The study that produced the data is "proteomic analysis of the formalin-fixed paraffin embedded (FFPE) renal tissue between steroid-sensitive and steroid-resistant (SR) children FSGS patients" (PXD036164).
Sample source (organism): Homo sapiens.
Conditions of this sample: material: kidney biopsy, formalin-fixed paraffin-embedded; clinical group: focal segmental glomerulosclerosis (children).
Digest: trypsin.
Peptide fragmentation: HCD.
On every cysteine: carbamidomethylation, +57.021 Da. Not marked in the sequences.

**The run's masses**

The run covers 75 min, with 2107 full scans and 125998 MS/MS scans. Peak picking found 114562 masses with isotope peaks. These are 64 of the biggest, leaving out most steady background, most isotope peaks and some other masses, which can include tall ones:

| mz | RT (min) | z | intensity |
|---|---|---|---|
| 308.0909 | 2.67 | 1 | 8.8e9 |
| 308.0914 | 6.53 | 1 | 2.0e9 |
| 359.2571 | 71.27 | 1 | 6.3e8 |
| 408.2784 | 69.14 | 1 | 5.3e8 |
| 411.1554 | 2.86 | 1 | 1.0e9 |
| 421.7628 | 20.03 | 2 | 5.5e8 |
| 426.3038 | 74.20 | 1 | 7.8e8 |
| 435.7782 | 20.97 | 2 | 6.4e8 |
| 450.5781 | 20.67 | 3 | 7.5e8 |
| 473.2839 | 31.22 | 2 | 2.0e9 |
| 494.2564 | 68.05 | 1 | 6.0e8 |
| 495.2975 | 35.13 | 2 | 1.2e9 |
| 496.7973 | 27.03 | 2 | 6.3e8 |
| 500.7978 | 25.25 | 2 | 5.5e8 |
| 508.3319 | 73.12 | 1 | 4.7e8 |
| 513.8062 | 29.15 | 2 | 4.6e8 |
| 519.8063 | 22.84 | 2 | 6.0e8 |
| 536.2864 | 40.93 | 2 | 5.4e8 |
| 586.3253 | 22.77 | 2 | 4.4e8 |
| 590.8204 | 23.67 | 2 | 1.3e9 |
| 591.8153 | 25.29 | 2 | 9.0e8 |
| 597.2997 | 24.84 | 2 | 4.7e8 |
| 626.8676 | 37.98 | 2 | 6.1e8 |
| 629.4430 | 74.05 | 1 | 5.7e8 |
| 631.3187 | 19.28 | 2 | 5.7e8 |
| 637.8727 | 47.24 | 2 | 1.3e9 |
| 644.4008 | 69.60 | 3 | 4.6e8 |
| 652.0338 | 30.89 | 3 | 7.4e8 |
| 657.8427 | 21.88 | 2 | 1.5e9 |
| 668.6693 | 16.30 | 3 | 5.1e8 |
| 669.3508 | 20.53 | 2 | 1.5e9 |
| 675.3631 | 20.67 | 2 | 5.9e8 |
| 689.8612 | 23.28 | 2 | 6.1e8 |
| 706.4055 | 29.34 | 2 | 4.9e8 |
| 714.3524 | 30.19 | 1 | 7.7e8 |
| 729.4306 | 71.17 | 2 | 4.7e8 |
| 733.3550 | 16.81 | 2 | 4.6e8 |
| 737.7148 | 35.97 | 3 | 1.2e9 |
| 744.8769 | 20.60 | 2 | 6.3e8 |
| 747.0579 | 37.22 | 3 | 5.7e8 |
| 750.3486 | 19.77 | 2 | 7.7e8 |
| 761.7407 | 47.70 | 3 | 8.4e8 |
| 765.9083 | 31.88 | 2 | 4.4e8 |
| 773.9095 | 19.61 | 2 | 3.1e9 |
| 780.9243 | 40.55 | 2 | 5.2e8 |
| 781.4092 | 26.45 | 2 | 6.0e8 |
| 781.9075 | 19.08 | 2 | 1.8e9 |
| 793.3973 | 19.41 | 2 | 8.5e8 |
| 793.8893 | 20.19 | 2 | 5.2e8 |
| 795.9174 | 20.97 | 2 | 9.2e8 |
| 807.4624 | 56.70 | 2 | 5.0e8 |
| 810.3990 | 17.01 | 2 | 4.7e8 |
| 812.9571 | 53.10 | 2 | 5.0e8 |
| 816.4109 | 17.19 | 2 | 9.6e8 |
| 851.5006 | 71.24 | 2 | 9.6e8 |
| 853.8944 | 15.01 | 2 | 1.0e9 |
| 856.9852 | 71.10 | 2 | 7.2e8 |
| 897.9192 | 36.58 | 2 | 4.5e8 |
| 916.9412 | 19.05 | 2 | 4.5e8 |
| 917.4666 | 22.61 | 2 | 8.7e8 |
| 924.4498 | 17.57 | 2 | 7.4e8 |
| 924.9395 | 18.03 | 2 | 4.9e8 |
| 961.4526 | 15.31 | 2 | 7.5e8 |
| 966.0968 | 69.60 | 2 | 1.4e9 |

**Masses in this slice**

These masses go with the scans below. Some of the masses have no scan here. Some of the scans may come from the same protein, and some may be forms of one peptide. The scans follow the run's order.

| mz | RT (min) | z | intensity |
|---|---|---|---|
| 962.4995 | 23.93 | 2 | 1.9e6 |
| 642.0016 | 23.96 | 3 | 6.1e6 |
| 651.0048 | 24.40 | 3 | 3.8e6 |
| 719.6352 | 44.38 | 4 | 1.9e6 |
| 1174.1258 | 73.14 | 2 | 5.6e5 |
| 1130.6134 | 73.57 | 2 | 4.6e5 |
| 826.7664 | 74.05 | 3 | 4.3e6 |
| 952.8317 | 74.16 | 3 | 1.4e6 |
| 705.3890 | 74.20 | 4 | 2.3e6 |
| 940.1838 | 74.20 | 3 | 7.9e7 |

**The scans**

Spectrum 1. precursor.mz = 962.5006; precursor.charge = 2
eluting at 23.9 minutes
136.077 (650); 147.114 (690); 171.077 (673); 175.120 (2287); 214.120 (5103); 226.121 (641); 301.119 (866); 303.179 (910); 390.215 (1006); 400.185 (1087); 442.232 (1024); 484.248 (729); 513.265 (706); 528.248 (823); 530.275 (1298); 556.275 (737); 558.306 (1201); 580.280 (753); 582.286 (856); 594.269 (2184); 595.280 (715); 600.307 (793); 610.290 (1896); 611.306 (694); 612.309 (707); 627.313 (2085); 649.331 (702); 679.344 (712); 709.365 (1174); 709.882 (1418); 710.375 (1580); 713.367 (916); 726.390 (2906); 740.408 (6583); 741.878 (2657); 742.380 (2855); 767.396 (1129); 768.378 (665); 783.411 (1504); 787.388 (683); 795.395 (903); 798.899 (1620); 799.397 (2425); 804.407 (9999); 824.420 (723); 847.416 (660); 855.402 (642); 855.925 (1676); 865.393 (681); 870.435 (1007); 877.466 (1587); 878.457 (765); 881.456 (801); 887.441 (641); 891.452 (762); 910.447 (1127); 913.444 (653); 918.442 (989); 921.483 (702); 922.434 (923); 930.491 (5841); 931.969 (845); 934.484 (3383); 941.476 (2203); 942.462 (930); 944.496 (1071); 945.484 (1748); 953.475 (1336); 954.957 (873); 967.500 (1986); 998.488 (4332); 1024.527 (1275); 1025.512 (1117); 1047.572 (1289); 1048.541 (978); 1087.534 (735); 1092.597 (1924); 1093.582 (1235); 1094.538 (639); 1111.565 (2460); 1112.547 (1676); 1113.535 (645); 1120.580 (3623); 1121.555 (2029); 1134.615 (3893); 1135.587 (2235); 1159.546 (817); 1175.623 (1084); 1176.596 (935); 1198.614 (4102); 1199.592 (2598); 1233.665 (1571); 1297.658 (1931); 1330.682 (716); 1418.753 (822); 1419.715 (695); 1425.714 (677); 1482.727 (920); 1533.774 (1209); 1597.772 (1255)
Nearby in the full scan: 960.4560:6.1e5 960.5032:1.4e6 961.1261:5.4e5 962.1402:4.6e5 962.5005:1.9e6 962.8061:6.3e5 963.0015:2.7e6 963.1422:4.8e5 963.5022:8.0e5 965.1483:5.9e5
Peak annotations: 175.120 y1 +R, 303.179 y3 +GA, 390.215 y4 +S, 594.269 y6 +GM[+15.9949], 804.407 y8 +PI, 941.476 y9 +H, 998.488 y10 +G, 1111.565 y11 +L, 1198.614 y12 +S, 1297.658 y13 +V, 649.331 y13++, 1425.714 y15 +GA, 713.367 y15++, 1482.727 y16 +G, 741.878 y16++, 1597.772 y17 +N[+0.9840], 799.397 y17++, 855.925 y18++ +I, 214.120 b2 +VN, 442.232 b4 +IN[+0.9840], 556.275 b6 +GG, 627.313 b7 +A, 726.390 b8 +V, 1120.580 b12, 740.408 y8-CH4SO, 787.388 y8-NH3, 877.466 y9-CH4SO, 934.484 y10-CH4SO, 1047.572 y11-CH4SO, 1094.538 y11-NH3, 1418.753 y16-CH4SO, 709.882 y16-CH4SO++, 1533.774 y17-CH4SO, 767.396 y17-CH4SO++, 847.416 y18-NH3++, 610.290 b7-NH3, 709.365 b8-NH3, 795.395 b9-H2O, 600.307 b13-H2O++, 930.491 precursor-CH4SO++, 953.475 precursor-H2O++, 400.185 int(NIN[+0.9840]G), 742.380 y16++ M+1
Top hit: VNIN[+0.9840]GGAVSLGHPIGM[+15.9949]SGAR
Est. probability: 98%
Source protein: Acetyl-CoA acetyltransferase, mitochondrial (ACAT1, P24752)

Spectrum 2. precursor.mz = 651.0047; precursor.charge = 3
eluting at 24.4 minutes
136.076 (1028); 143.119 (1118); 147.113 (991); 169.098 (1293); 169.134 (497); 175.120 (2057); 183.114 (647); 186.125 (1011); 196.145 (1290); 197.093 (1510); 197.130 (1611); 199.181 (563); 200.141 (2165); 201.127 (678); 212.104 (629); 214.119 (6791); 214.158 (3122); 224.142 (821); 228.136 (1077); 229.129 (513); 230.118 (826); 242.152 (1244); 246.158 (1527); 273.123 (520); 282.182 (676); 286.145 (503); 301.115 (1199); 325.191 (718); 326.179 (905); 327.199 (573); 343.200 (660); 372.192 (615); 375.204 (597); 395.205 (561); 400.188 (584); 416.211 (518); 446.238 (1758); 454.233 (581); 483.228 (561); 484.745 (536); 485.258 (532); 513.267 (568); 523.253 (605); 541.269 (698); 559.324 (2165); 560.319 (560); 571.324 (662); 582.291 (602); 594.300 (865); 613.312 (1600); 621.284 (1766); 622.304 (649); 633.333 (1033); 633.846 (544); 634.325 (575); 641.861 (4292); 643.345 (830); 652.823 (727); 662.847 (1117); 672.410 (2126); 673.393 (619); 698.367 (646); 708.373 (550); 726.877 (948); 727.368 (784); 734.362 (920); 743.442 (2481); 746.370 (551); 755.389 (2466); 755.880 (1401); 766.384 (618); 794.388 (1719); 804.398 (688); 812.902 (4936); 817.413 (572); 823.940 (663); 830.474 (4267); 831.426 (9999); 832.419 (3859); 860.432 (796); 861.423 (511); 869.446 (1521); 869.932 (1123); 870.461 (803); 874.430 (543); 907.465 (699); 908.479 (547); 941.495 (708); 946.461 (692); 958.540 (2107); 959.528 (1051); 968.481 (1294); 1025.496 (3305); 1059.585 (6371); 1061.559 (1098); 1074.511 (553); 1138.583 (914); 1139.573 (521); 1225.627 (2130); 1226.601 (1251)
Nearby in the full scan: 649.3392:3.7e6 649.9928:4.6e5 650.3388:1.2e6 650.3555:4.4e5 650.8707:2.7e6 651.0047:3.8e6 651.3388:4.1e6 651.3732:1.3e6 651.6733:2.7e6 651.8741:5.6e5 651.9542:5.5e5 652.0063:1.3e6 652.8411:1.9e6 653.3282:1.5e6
Peak annotations: 175.120 y1 +R, 246.158 y2 +A, 1139.573 y11, 1226.601 y12 +S, 727.368 y15++ +GAV, 755.880 y16++ +G, 812.902 y17++ +N, 869.446 y18++ +I, 214.119 b2 +VN, 229.129 y2-NH3, 860.432 y18-H2O++, 197.093 b2-NH3, 708.373 b8-NH3, 186.125 a2, 228.136 int(GAV), 395.205 int(SLGH)
Top hit: VNINGGAVSLGHPIGM[+15.9949]S[+27.9949]GAR
Est. probability: 15%
Close rivals: VNINGGAVS[+27.9949]LGHPIGM[+15.9949]SGAR [15%]
Too few site-determining ions to place the modification firmly.
Source protein: Acetyl-CoA acetyltransferase, mitochondrial (ACAT1, P24752), if the peptide is right

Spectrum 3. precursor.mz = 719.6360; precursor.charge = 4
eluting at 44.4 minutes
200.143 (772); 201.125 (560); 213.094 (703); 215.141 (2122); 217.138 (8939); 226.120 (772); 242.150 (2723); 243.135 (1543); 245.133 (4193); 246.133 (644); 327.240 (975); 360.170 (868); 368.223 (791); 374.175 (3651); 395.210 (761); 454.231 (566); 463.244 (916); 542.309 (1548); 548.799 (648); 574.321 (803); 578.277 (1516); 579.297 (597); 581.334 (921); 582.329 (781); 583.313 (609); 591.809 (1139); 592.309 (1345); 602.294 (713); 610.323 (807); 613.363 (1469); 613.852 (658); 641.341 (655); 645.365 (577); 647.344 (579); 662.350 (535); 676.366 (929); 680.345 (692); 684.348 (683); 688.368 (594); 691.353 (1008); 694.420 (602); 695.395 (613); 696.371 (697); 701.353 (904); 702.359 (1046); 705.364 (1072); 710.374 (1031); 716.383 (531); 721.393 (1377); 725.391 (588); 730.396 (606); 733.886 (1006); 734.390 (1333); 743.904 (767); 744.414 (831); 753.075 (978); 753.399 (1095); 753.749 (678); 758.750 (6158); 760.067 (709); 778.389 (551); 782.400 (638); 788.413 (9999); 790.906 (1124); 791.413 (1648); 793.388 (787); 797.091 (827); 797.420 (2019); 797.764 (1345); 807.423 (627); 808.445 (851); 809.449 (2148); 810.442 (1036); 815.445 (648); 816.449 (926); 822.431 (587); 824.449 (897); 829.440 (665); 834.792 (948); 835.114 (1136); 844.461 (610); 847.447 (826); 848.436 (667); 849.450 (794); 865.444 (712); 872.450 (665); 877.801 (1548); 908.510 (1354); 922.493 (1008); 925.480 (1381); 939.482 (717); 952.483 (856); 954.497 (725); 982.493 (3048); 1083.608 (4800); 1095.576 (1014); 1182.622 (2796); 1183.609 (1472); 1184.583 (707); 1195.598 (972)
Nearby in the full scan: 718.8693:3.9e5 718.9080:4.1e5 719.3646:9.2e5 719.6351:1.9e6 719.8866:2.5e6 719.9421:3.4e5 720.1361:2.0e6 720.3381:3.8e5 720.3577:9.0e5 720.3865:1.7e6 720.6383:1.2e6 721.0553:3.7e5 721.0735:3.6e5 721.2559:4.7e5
Peak annotations: 578.277 y6, 691.353 y7 +I, 788.413 y8 +P, 925.480 y9 +H, 463.244 y9++, 982.493 y10 +G, 1095.576 y11 +L, 641.341 y13++ +VS, 790.906 y17++, 758.750 y23+++, 797.091 y24+++ +D, 834.792 y25+++ +I, 877.801 y26+++ +E, 245.133 b2 +ML, 374.175 b3 +E, 602.294 b5 +ID, 1182.622 b10, 591.809 b10++, 705.364 b12++ +IN, 733.886 b13++ +G, 847.447 b16++ +GAV, 829.440 b24+++, 454.231 y9-H2O++, 782.400 y17-NH3++, 952.483 b8-NH3, 696.371 b12-H2O++, 753.399 b14-H2O++, 217.138 a2, 201.125 int(SL), 215.141 int(LE-CO), 226.120 int(PQ), 243.135 int(LE), 592.309 b10++ M+1, 734.390 b13++ M+1, 791.413 y17++ M+1, 797.420 y24+++ M+1
Top hit: MLEIDPQK[+14.0157]VNINGGAVSLGHPIGMSGAR
Est. probability: 75%
Close rivals: MLEID[+14.0157]PQKVNINGGAVSLGHPIGMSGAR [5%]
Too few site-determining ions to place the modification firmly.
Source protein: Acetyl-CoA acetyltransferase, mitochondrial (ACAT1, P24752)

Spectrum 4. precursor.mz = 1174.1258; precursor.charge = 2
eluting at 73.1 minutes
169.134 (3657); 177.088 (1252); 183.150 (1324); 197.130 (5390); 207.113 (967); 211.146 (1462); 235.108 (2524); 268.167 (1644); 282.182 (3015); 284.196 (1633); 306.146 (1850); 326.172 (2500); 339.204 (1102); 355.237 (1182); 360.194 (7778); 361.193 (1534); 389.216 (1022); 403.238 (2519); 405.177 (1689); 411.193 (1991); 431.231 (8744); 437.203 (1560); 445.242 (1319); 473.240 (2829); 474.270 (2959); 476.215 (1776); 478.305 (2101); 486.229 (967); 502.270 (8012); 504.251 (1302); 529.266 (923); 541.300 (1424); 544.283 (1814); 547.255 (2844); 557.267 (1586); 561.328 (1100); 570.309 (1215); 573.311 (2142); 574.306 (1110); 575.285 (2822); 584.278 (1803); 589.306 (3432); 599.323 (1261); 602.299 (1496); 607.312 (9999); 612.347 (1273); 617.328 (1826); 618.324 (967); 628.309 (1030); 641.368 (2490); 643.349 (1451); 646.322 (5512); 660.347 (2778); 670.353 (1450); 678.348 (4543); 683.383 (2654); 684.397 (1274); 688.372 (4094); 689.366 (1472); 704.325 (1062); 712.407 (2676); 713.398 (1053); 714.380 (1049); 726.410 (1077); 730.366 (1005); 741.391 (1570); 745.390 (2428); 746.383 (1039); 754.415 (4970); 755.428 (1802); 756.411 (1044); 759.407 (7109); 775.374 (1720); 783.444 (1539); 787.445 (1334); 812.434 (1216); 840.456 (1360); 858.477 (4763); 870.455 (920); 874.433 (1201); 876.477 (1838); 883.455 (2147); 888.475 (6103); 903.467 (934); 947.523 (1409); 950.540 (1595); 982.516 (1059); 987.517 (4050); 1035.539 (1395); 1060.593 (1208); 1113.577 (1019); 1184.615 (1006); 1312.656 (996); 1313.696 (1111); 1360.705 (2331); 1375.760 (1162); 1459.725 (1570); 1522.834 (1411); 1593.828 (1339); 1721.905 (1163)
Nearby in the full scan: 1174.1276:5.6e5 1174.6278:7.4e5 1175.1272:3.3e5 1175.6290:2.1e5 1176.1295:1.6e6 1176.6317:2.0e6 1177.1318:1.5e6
Peak annotations: 177.088 y2 +AS, 411.193 y4 +YA, 607.312 y6 +PV, 678.348 y7 +A, 888.475 y9 +PI, 1035.539 y10 +F, 1360.705 y13 +PID, 284.196 b3 +IVA, 617.328 b6 +FAD, 688.372 b7 +A, 759.407 b8 +A, 858.477 b9 +V, 987.517 b10 +E, 1312.656 b13 +PID, 1459.725 b14 +F, 589.306 y6-H2O, 660.347 y7-H2O, 870.455 y9-H2O, 599.323 b6-H2O, 670.353 b7-H2O, 741.391 b8-H2O, 840.456 b9-H2O, 268.167 int(APV), 282.182 int(PIA), 306.146 int(YAA), 326.172 int(VEP), 360.194 int(PVY), 389.216 int(VAFA), 405.177 int(AFAD), 431.231 int(APVY), 473.240 int(PIDF), 478.305 int(PIAPV), 502.270 int(PVYAA), 641.368 int(PIAPVY), 683.383 int(PIDFPI)
Top hit: IVAFADAAVEPIDFPIAPVYAAS
Est. probability: 99%
Source protein: Acetyl-CoA acetyltransferase, mitochondrial (ACAT1, P24752)

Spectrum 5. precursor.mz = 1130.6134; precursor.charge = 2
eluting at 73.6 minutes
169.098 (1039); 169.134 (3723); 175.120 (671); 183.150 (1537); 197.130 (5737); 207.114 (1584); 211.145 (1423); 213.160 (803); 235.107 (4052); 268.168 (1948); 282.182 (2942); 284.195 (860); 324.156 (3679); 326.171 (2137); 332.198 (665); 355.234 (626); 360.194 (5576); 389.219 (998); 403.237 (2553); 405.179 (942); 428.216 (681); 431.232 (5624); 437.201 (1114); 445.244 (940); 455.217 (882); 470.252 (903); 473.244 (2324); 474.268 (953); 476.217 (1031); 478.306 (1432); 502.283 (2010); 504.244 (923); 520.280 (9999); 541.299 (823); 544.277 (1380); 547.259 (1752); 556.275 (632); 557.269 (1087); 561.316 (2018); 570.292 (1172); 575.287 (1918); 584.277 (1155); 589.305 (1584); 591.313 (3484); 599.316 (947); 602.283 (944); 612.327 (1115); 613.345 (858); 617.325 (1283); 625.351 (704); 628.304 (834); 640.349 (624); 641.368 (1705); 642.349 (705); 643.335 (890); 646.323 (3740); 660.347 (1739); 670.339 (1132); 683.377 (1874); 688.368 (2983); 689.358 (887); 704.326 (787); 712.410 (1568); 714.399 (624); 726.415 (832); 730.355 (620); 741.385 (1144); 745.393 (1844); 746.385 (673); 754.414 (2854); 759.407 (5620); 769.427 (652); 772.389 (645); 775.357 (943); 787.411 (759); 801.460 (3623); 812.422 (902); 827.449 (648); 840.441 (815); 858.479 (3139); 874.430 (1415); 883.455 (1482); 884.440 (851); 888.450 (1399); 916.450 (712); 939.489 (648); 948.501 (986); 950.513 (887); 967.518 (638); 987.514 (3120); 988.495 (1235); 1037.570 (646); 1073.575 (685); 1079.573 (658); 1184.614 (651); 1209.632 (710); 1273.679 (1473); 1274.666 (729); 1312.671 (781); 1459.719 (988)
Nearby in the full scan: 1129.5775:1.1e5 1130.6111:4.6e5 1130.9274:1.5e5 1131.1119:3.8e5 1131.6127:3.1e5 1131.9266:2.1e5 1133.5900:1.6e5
Against scan 4, this peptide measures about 87.02 Da lighter. The peaks in common include scan 4's b3, b6, b7, b8, b9, b10, b13 and b14. Moved by the same mass: that scan's y6 to 520.280 (y5 here), y7 to 591.313 (y6 here), y9 to 801.460 (y8 here), y10 to 948.501 (y9 here), y13 to 1273.679 (y12 here).
Peak annotations: 324.156 y3 +YAA, 520.280 y5 +PV, 591.313 y6 +A, 801.460 y8 +PI, 948.501 y9 +F, 1273.679 y12 +PID, 213.160 b2 +IV, 284.195 b3 +A, 617.325 b6 +FAD, 688.368 b7 +A, 759.407 b8 +A, 858.479 b9 +V, 987.514 b10 +E, 1312.671 b13 +PID, 1459.719 b14 +F, 599.316 b6-H2O, 741.385 b8-H2O, 268.168 int(APV), 282.182 int(PIA), 326.171 int(VEP), 360.194 int(PVY), 389.219 int(VAFA), 405.179 int(AFAD), 431.232 int(APVY), 570.292 int(PIDFP), 641.368 int(PIAPVY), 683.377 int(PIDFPI)
Top hit: IVAFADAAVEPIDFPIAPVYAA
Est. probability: 99%
Source protein: Acetyl-CoA acetyltransferase, mitochondrial (ACAT1, P24752)

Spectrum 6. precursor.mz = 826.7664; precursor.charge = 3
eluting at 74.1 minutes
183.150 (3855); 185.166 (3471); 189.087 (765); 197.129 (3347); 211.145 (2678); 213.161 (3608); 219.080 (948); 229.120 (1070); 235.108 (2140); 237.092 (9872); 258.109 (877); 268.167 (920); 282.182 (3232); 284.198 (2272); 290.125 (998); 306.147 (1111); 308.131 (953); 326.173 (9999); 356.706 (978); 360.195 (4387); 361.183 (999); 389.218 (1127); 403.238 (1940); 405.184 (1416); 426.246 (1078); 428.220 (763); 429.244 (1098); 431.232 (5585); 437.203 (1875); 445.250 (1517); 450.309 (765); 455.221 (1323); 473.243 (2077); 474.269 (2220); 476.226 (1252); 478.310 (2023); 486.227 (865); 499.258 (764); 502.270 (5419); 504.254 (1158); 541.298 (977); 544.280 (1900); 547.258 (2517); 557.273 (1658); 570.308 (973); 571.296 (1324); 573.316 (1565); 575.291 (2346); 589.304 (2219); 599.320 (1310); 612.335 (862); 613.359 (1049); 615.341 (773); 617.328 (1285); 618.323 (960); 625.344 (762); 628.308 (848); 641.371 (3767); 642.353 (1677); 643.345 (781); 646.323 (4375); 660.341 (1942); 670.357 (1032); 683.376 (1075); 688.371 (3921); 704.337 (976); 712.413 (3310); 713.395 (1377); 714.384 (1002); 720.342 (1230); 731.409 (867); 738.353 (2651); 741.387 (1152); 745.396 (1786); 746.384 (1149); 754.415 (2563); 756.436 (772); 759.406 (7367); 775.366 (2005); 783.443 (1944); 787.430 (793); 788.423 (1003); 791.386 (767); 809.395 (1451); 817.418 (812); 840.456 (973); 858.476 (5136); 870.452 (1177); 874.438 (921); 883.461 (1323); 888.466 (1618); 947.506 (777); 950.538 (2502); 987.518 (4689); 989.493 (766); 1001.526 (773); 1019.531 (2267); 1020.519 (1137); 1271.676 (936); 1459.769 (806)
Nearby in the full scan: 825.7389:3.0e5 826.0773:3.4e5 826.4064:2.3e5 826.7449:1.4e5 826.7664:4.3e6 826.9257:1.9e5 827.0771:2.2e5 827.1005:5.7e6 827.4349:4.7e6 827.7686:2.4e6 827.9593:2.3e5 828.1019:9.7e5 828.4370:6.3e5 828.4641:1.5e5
Compared with scan 4, the neutral mass is about 131.04 Da heavier. Recurring here: scan 4's b3, b6, b7, b8, b9 and b10. Shifted by that mass: scan 4's y2 to 308.131 (y3 here), y6 to 738.353 (y7 here), y7 to 809.395 (y8 here), y9 to 1019.531 (y10 here).
Peak annotations: 237.092 y2 +SM, 308.131 y3 +A, 738.353 y7, 809.395 y8 +A, 1019.531 y10 +PI, 213.161 b2 +IV, 284.198 b3 +A, 617.328 b6 +FAD, 688.371 b7 +A, 759.406 b8 +A, 858.476 b9 +V, 987.518 b10 +E, 1459.769 b14, 219.080 y2-H2O, 720.342 y7-H2O, 791.386 y8-H2O, 1001.526 y10-H2O, 599.320 b6-H2O, 670.357 b7-H2O, 741.387 b8-H2O, 840.456 b9-H2O, 185.166 a2, 731.409 a8, 258.109 int(ADA), 268.167 int(APV), 282.182 int(PIA), 306.147 int(YAA), 326.173 int(VEP), 360.195 int(PVY), 389.218 int(VAFA), 431.232 int(APVY), 473.243 int(PIDF), 502.270 int(PVYAA), 589.304 int(PVYAAS), 641.371 int(PIAPVY), 683.376 int(PIDFPI)
Top hit: IVAFADAAVEPIDFPIAPVYAASM
Est. probability: 99%
Source protein: Acetyl-CoA acetyltransferase, mitochondrial (ACAT1, P24752)

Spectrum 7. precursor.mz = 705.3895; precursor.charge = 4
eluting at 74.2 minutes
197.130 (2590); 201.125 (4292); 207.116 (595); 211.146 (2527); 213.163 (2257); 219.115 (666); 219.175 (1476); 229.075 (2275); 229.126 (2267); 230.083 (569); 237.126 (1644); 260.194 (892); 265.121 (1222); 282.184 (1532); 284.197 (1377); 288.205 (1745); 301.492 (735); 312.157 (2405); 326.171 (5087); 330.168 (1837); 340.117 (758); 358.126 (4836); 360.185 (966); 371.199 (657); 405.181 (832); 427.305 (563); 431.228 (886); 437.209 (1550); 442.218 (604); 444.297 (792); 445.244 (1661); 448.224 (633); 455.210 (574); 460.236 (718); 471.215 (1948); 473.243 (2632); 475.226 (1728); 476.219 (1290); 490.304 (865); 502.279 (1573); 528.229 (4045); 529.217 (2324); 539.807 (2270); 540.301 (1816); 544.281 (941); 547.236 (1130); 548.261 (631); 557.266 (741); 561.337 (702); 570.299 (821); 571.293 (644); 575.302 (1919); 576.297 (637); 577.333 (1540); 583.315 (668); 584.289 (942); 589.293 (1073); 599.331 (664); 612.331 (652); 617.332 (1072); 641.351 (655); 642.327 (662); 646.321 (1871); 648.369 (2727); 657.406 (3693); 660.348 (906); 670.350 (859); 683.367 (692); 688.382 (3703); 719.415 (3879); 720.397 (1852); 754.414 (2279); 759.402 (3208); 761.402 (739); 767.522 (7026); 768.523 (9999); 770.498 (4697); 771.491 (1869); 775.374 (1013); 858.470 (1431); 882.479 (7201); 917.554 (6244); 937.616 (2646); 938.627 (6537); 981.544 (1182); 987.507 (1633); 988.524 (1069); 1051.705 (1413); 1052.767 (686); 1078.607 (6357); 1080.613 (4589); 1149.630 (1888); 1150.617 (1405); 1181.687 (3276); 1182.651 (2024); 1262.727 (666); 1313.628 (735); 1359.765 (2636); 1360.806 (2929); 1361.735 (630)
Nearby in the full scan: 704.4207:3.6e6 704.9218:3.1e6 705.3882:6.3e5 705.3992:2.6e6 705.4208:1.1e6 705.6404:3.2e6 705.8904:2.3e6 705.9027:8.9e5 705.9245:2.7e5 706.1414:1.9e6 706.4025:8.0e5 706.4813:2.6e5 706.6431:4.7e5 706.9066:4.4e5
Relative to scan 6, this peptide measures about 340.25 Da heavier. Recurring here: that scan's b2, b3, b6, b8, b9 and b10. Shifted by that mass: scan 6's y2 to 577.333 (y5 here), y3 to 648.369 (y6 here), y7 to 1078.607 (y10 here), y8 to 1149.630 (y11 here), y10 to 1359.765 (y13 here).
Peak annotations: 260.194 y2 +LK, 490.304 y4 +MV, 577.333 y5 +S, 648.369 y6 +A, 719.415 y7 +A, 882.479 y8 +Y, 981.544 y9 +V, 1078.607 y10 +P, 539.807 y10++, 1149.630 y11 +A, 1262.727 y12 +I, 1359.765 y13 +P, 213.163 b2 +IV, 284.197 b3 +A, 617.332 b6 +FAD, 759.402 b8 +AA, 858.470 b9 +V, 987.507 b10 +E, 1150.617 y22-NH3++, 670.350 b7-H2O, 326.171 int(VEP), 431.228 int(APVY), 455.210 int(EPID), 473.243 int(PIDF), 589.293 int(PVYAAS)
Top hit: IVAFADAAVEPIDFPIAPVYAASMVLK
Est. probability: 99%
Source protein: Acetyl-CoA acetyltransferase, mitochondrial (ACAT1, P24752)
Another precursor seems to contribute: DITYFIQQLLR/2 at m/z 705.40, with 288.205 y2, 330.168 b3, 657.406 y5, 917.554 y7, 1080.613 y8

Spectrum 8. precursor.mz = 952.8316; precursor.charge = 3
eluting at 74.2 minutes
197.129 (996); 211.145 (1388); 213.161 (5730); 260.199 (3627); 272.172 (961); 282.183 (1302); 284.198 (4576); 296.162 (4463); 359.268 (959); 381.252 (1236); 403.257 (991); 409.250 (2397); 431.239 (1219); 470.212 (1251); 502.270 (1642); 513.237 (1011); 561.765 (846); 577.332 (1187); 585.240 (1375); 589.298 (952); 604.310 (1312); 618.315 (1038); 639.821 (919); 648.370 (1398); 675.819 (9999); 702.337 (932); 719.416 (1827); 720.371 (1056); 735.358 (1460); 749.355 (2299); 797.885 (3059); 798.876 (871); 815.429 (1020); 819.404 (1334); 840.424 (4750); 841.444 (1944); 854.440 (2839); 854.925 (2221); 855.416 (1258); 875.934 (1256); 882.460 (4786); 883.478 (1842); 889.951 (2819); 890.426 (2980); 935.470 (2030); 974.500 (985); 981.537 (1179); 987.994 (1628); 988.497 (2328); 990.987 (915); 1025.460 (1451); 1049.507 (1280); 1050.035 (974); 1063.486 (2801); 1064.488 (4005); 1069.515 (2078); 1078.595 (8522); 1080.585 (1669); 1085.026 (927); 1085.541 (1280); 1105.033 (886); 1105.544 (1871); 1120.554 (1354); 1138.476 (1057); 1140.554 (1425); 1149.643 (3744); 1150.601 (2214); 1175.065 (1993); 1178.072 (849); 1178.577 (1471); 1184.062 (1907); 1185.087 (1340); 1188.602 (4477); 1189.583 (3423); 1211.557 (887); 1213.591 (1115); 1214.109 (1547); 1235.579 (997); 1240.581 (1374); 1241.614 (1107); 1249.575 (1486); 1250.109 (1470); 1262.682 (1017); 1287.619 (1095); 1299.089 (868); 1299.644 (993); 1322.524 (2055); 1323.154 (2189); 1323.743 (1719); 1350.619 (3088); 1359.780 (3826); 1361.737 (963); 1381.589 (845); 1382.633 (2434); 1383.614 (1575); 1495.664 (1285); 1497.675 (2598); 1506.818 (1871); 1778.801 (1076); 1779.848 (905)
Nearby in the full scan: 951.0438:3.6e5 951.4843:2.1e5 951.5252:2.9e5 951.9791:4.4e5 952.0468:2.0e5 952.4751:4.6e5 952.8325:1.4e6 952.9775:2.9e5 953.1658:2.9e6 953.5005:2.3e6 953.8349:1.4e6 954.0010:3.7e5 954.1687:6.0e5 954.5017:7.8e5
Compared with scan 7, the neutral mass is about 37.94 Da heavier. Recurring here: scan 7's y5, y6, y7, y8, y9, y10, y11 and y13. Moved by the same mass: that scan's b10 to 1025.460.
Peak annotations: 260.199 y2 +LK, 359.268 y3 +V, 577.332 y5 +SM, 648.370 y6 +A, 719.416 y7 +A, 882.460 y8 +Y, 981.537 y9 +V, 1078.595 y10 +P, 1149.643 y11 +A, 1359.780 y13 +PI, 1506.818 y14 +F, 1049.507 y19++, 1085.026 y20++ +A, 1120.554 y21++ +A, 1178.072 y22++ +D, 1213.591 y23++ +A, 213.161 b2 +IV, 284.198 b3 +A, 1025.460 b10, 1235.579 b12 +PI, 1350.619 b13 +D, 1497.675 b14 +F, 990.987 y18-H2O++, 589.298 int(PVYAAS), 1178.577 y22++ M+1
Top hit: IVAFADAAVEPIDFPIAPVYAASMVLK with a calcium ion in place of two protons (+37.947 Da); the site is not settled
Est. probability: 90%
Source protein: Acetyl-CoA acetyltransferase, mitochondrial (ACAT1, P24752)

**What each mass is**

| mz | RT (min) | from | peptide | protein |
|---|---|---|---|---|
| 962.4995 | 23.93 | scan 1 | VNIN[+0.9840]GGAVSLGHPIGM[+15.9949]SGAR | ACAT1 |
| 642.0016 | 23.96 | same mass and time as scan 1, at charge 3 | VNIN[+0.9840]GGAVSLGHPIGM[+15.9949]SGAR | ACAT1 |
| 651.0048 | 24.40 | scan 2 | VNINGGAVSLGHPIGM[+15.9949]S[+27.9949]GAR (only a guess) | ACAT1, if the peptide is right |
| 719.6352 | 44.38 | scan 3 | MLEIDPQK[+14.0157]VNINGGAVSLGHPIGMSGAR (site uncertain) | ACAT1 |
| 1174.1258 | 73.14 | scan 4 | IVAFADAAVEPIDFPIAPVYAAS | ACAT1 |
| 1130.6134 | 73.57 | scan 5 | IVAFADAAVEPIDFPIAPVYAA | ACAT1 |
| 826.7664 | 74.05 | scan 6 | IVAFADAAVEPIDFPIAPVYAASM | ACAT1 |
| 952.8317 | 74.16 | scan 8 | IVAFADAAVEPIDFPIAPVYAASMVLK, carrying a calcium ion in place of two protons (+37.947 Da) at an undetermined site | ACAT1 |
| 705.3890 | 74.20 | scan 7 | IVAFADAAVEPIDFPIAPVYAASMVLK | ACAT1 |
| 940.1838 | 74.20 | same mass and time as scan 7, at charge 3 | IVAFADAAVEPIDFPIAPVYAASMVLK | ACAT1 |

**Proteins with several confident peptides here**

- Scans 1, 3, 4, 5, 6, 7 and 8: 6 peptides of Acetyl-CoA acetyltransferase, mitochondrial (ACAT1, P24752). These scans cover residues 312-338 and 366-393 of its 427 residues. Scan 2 may belong here too.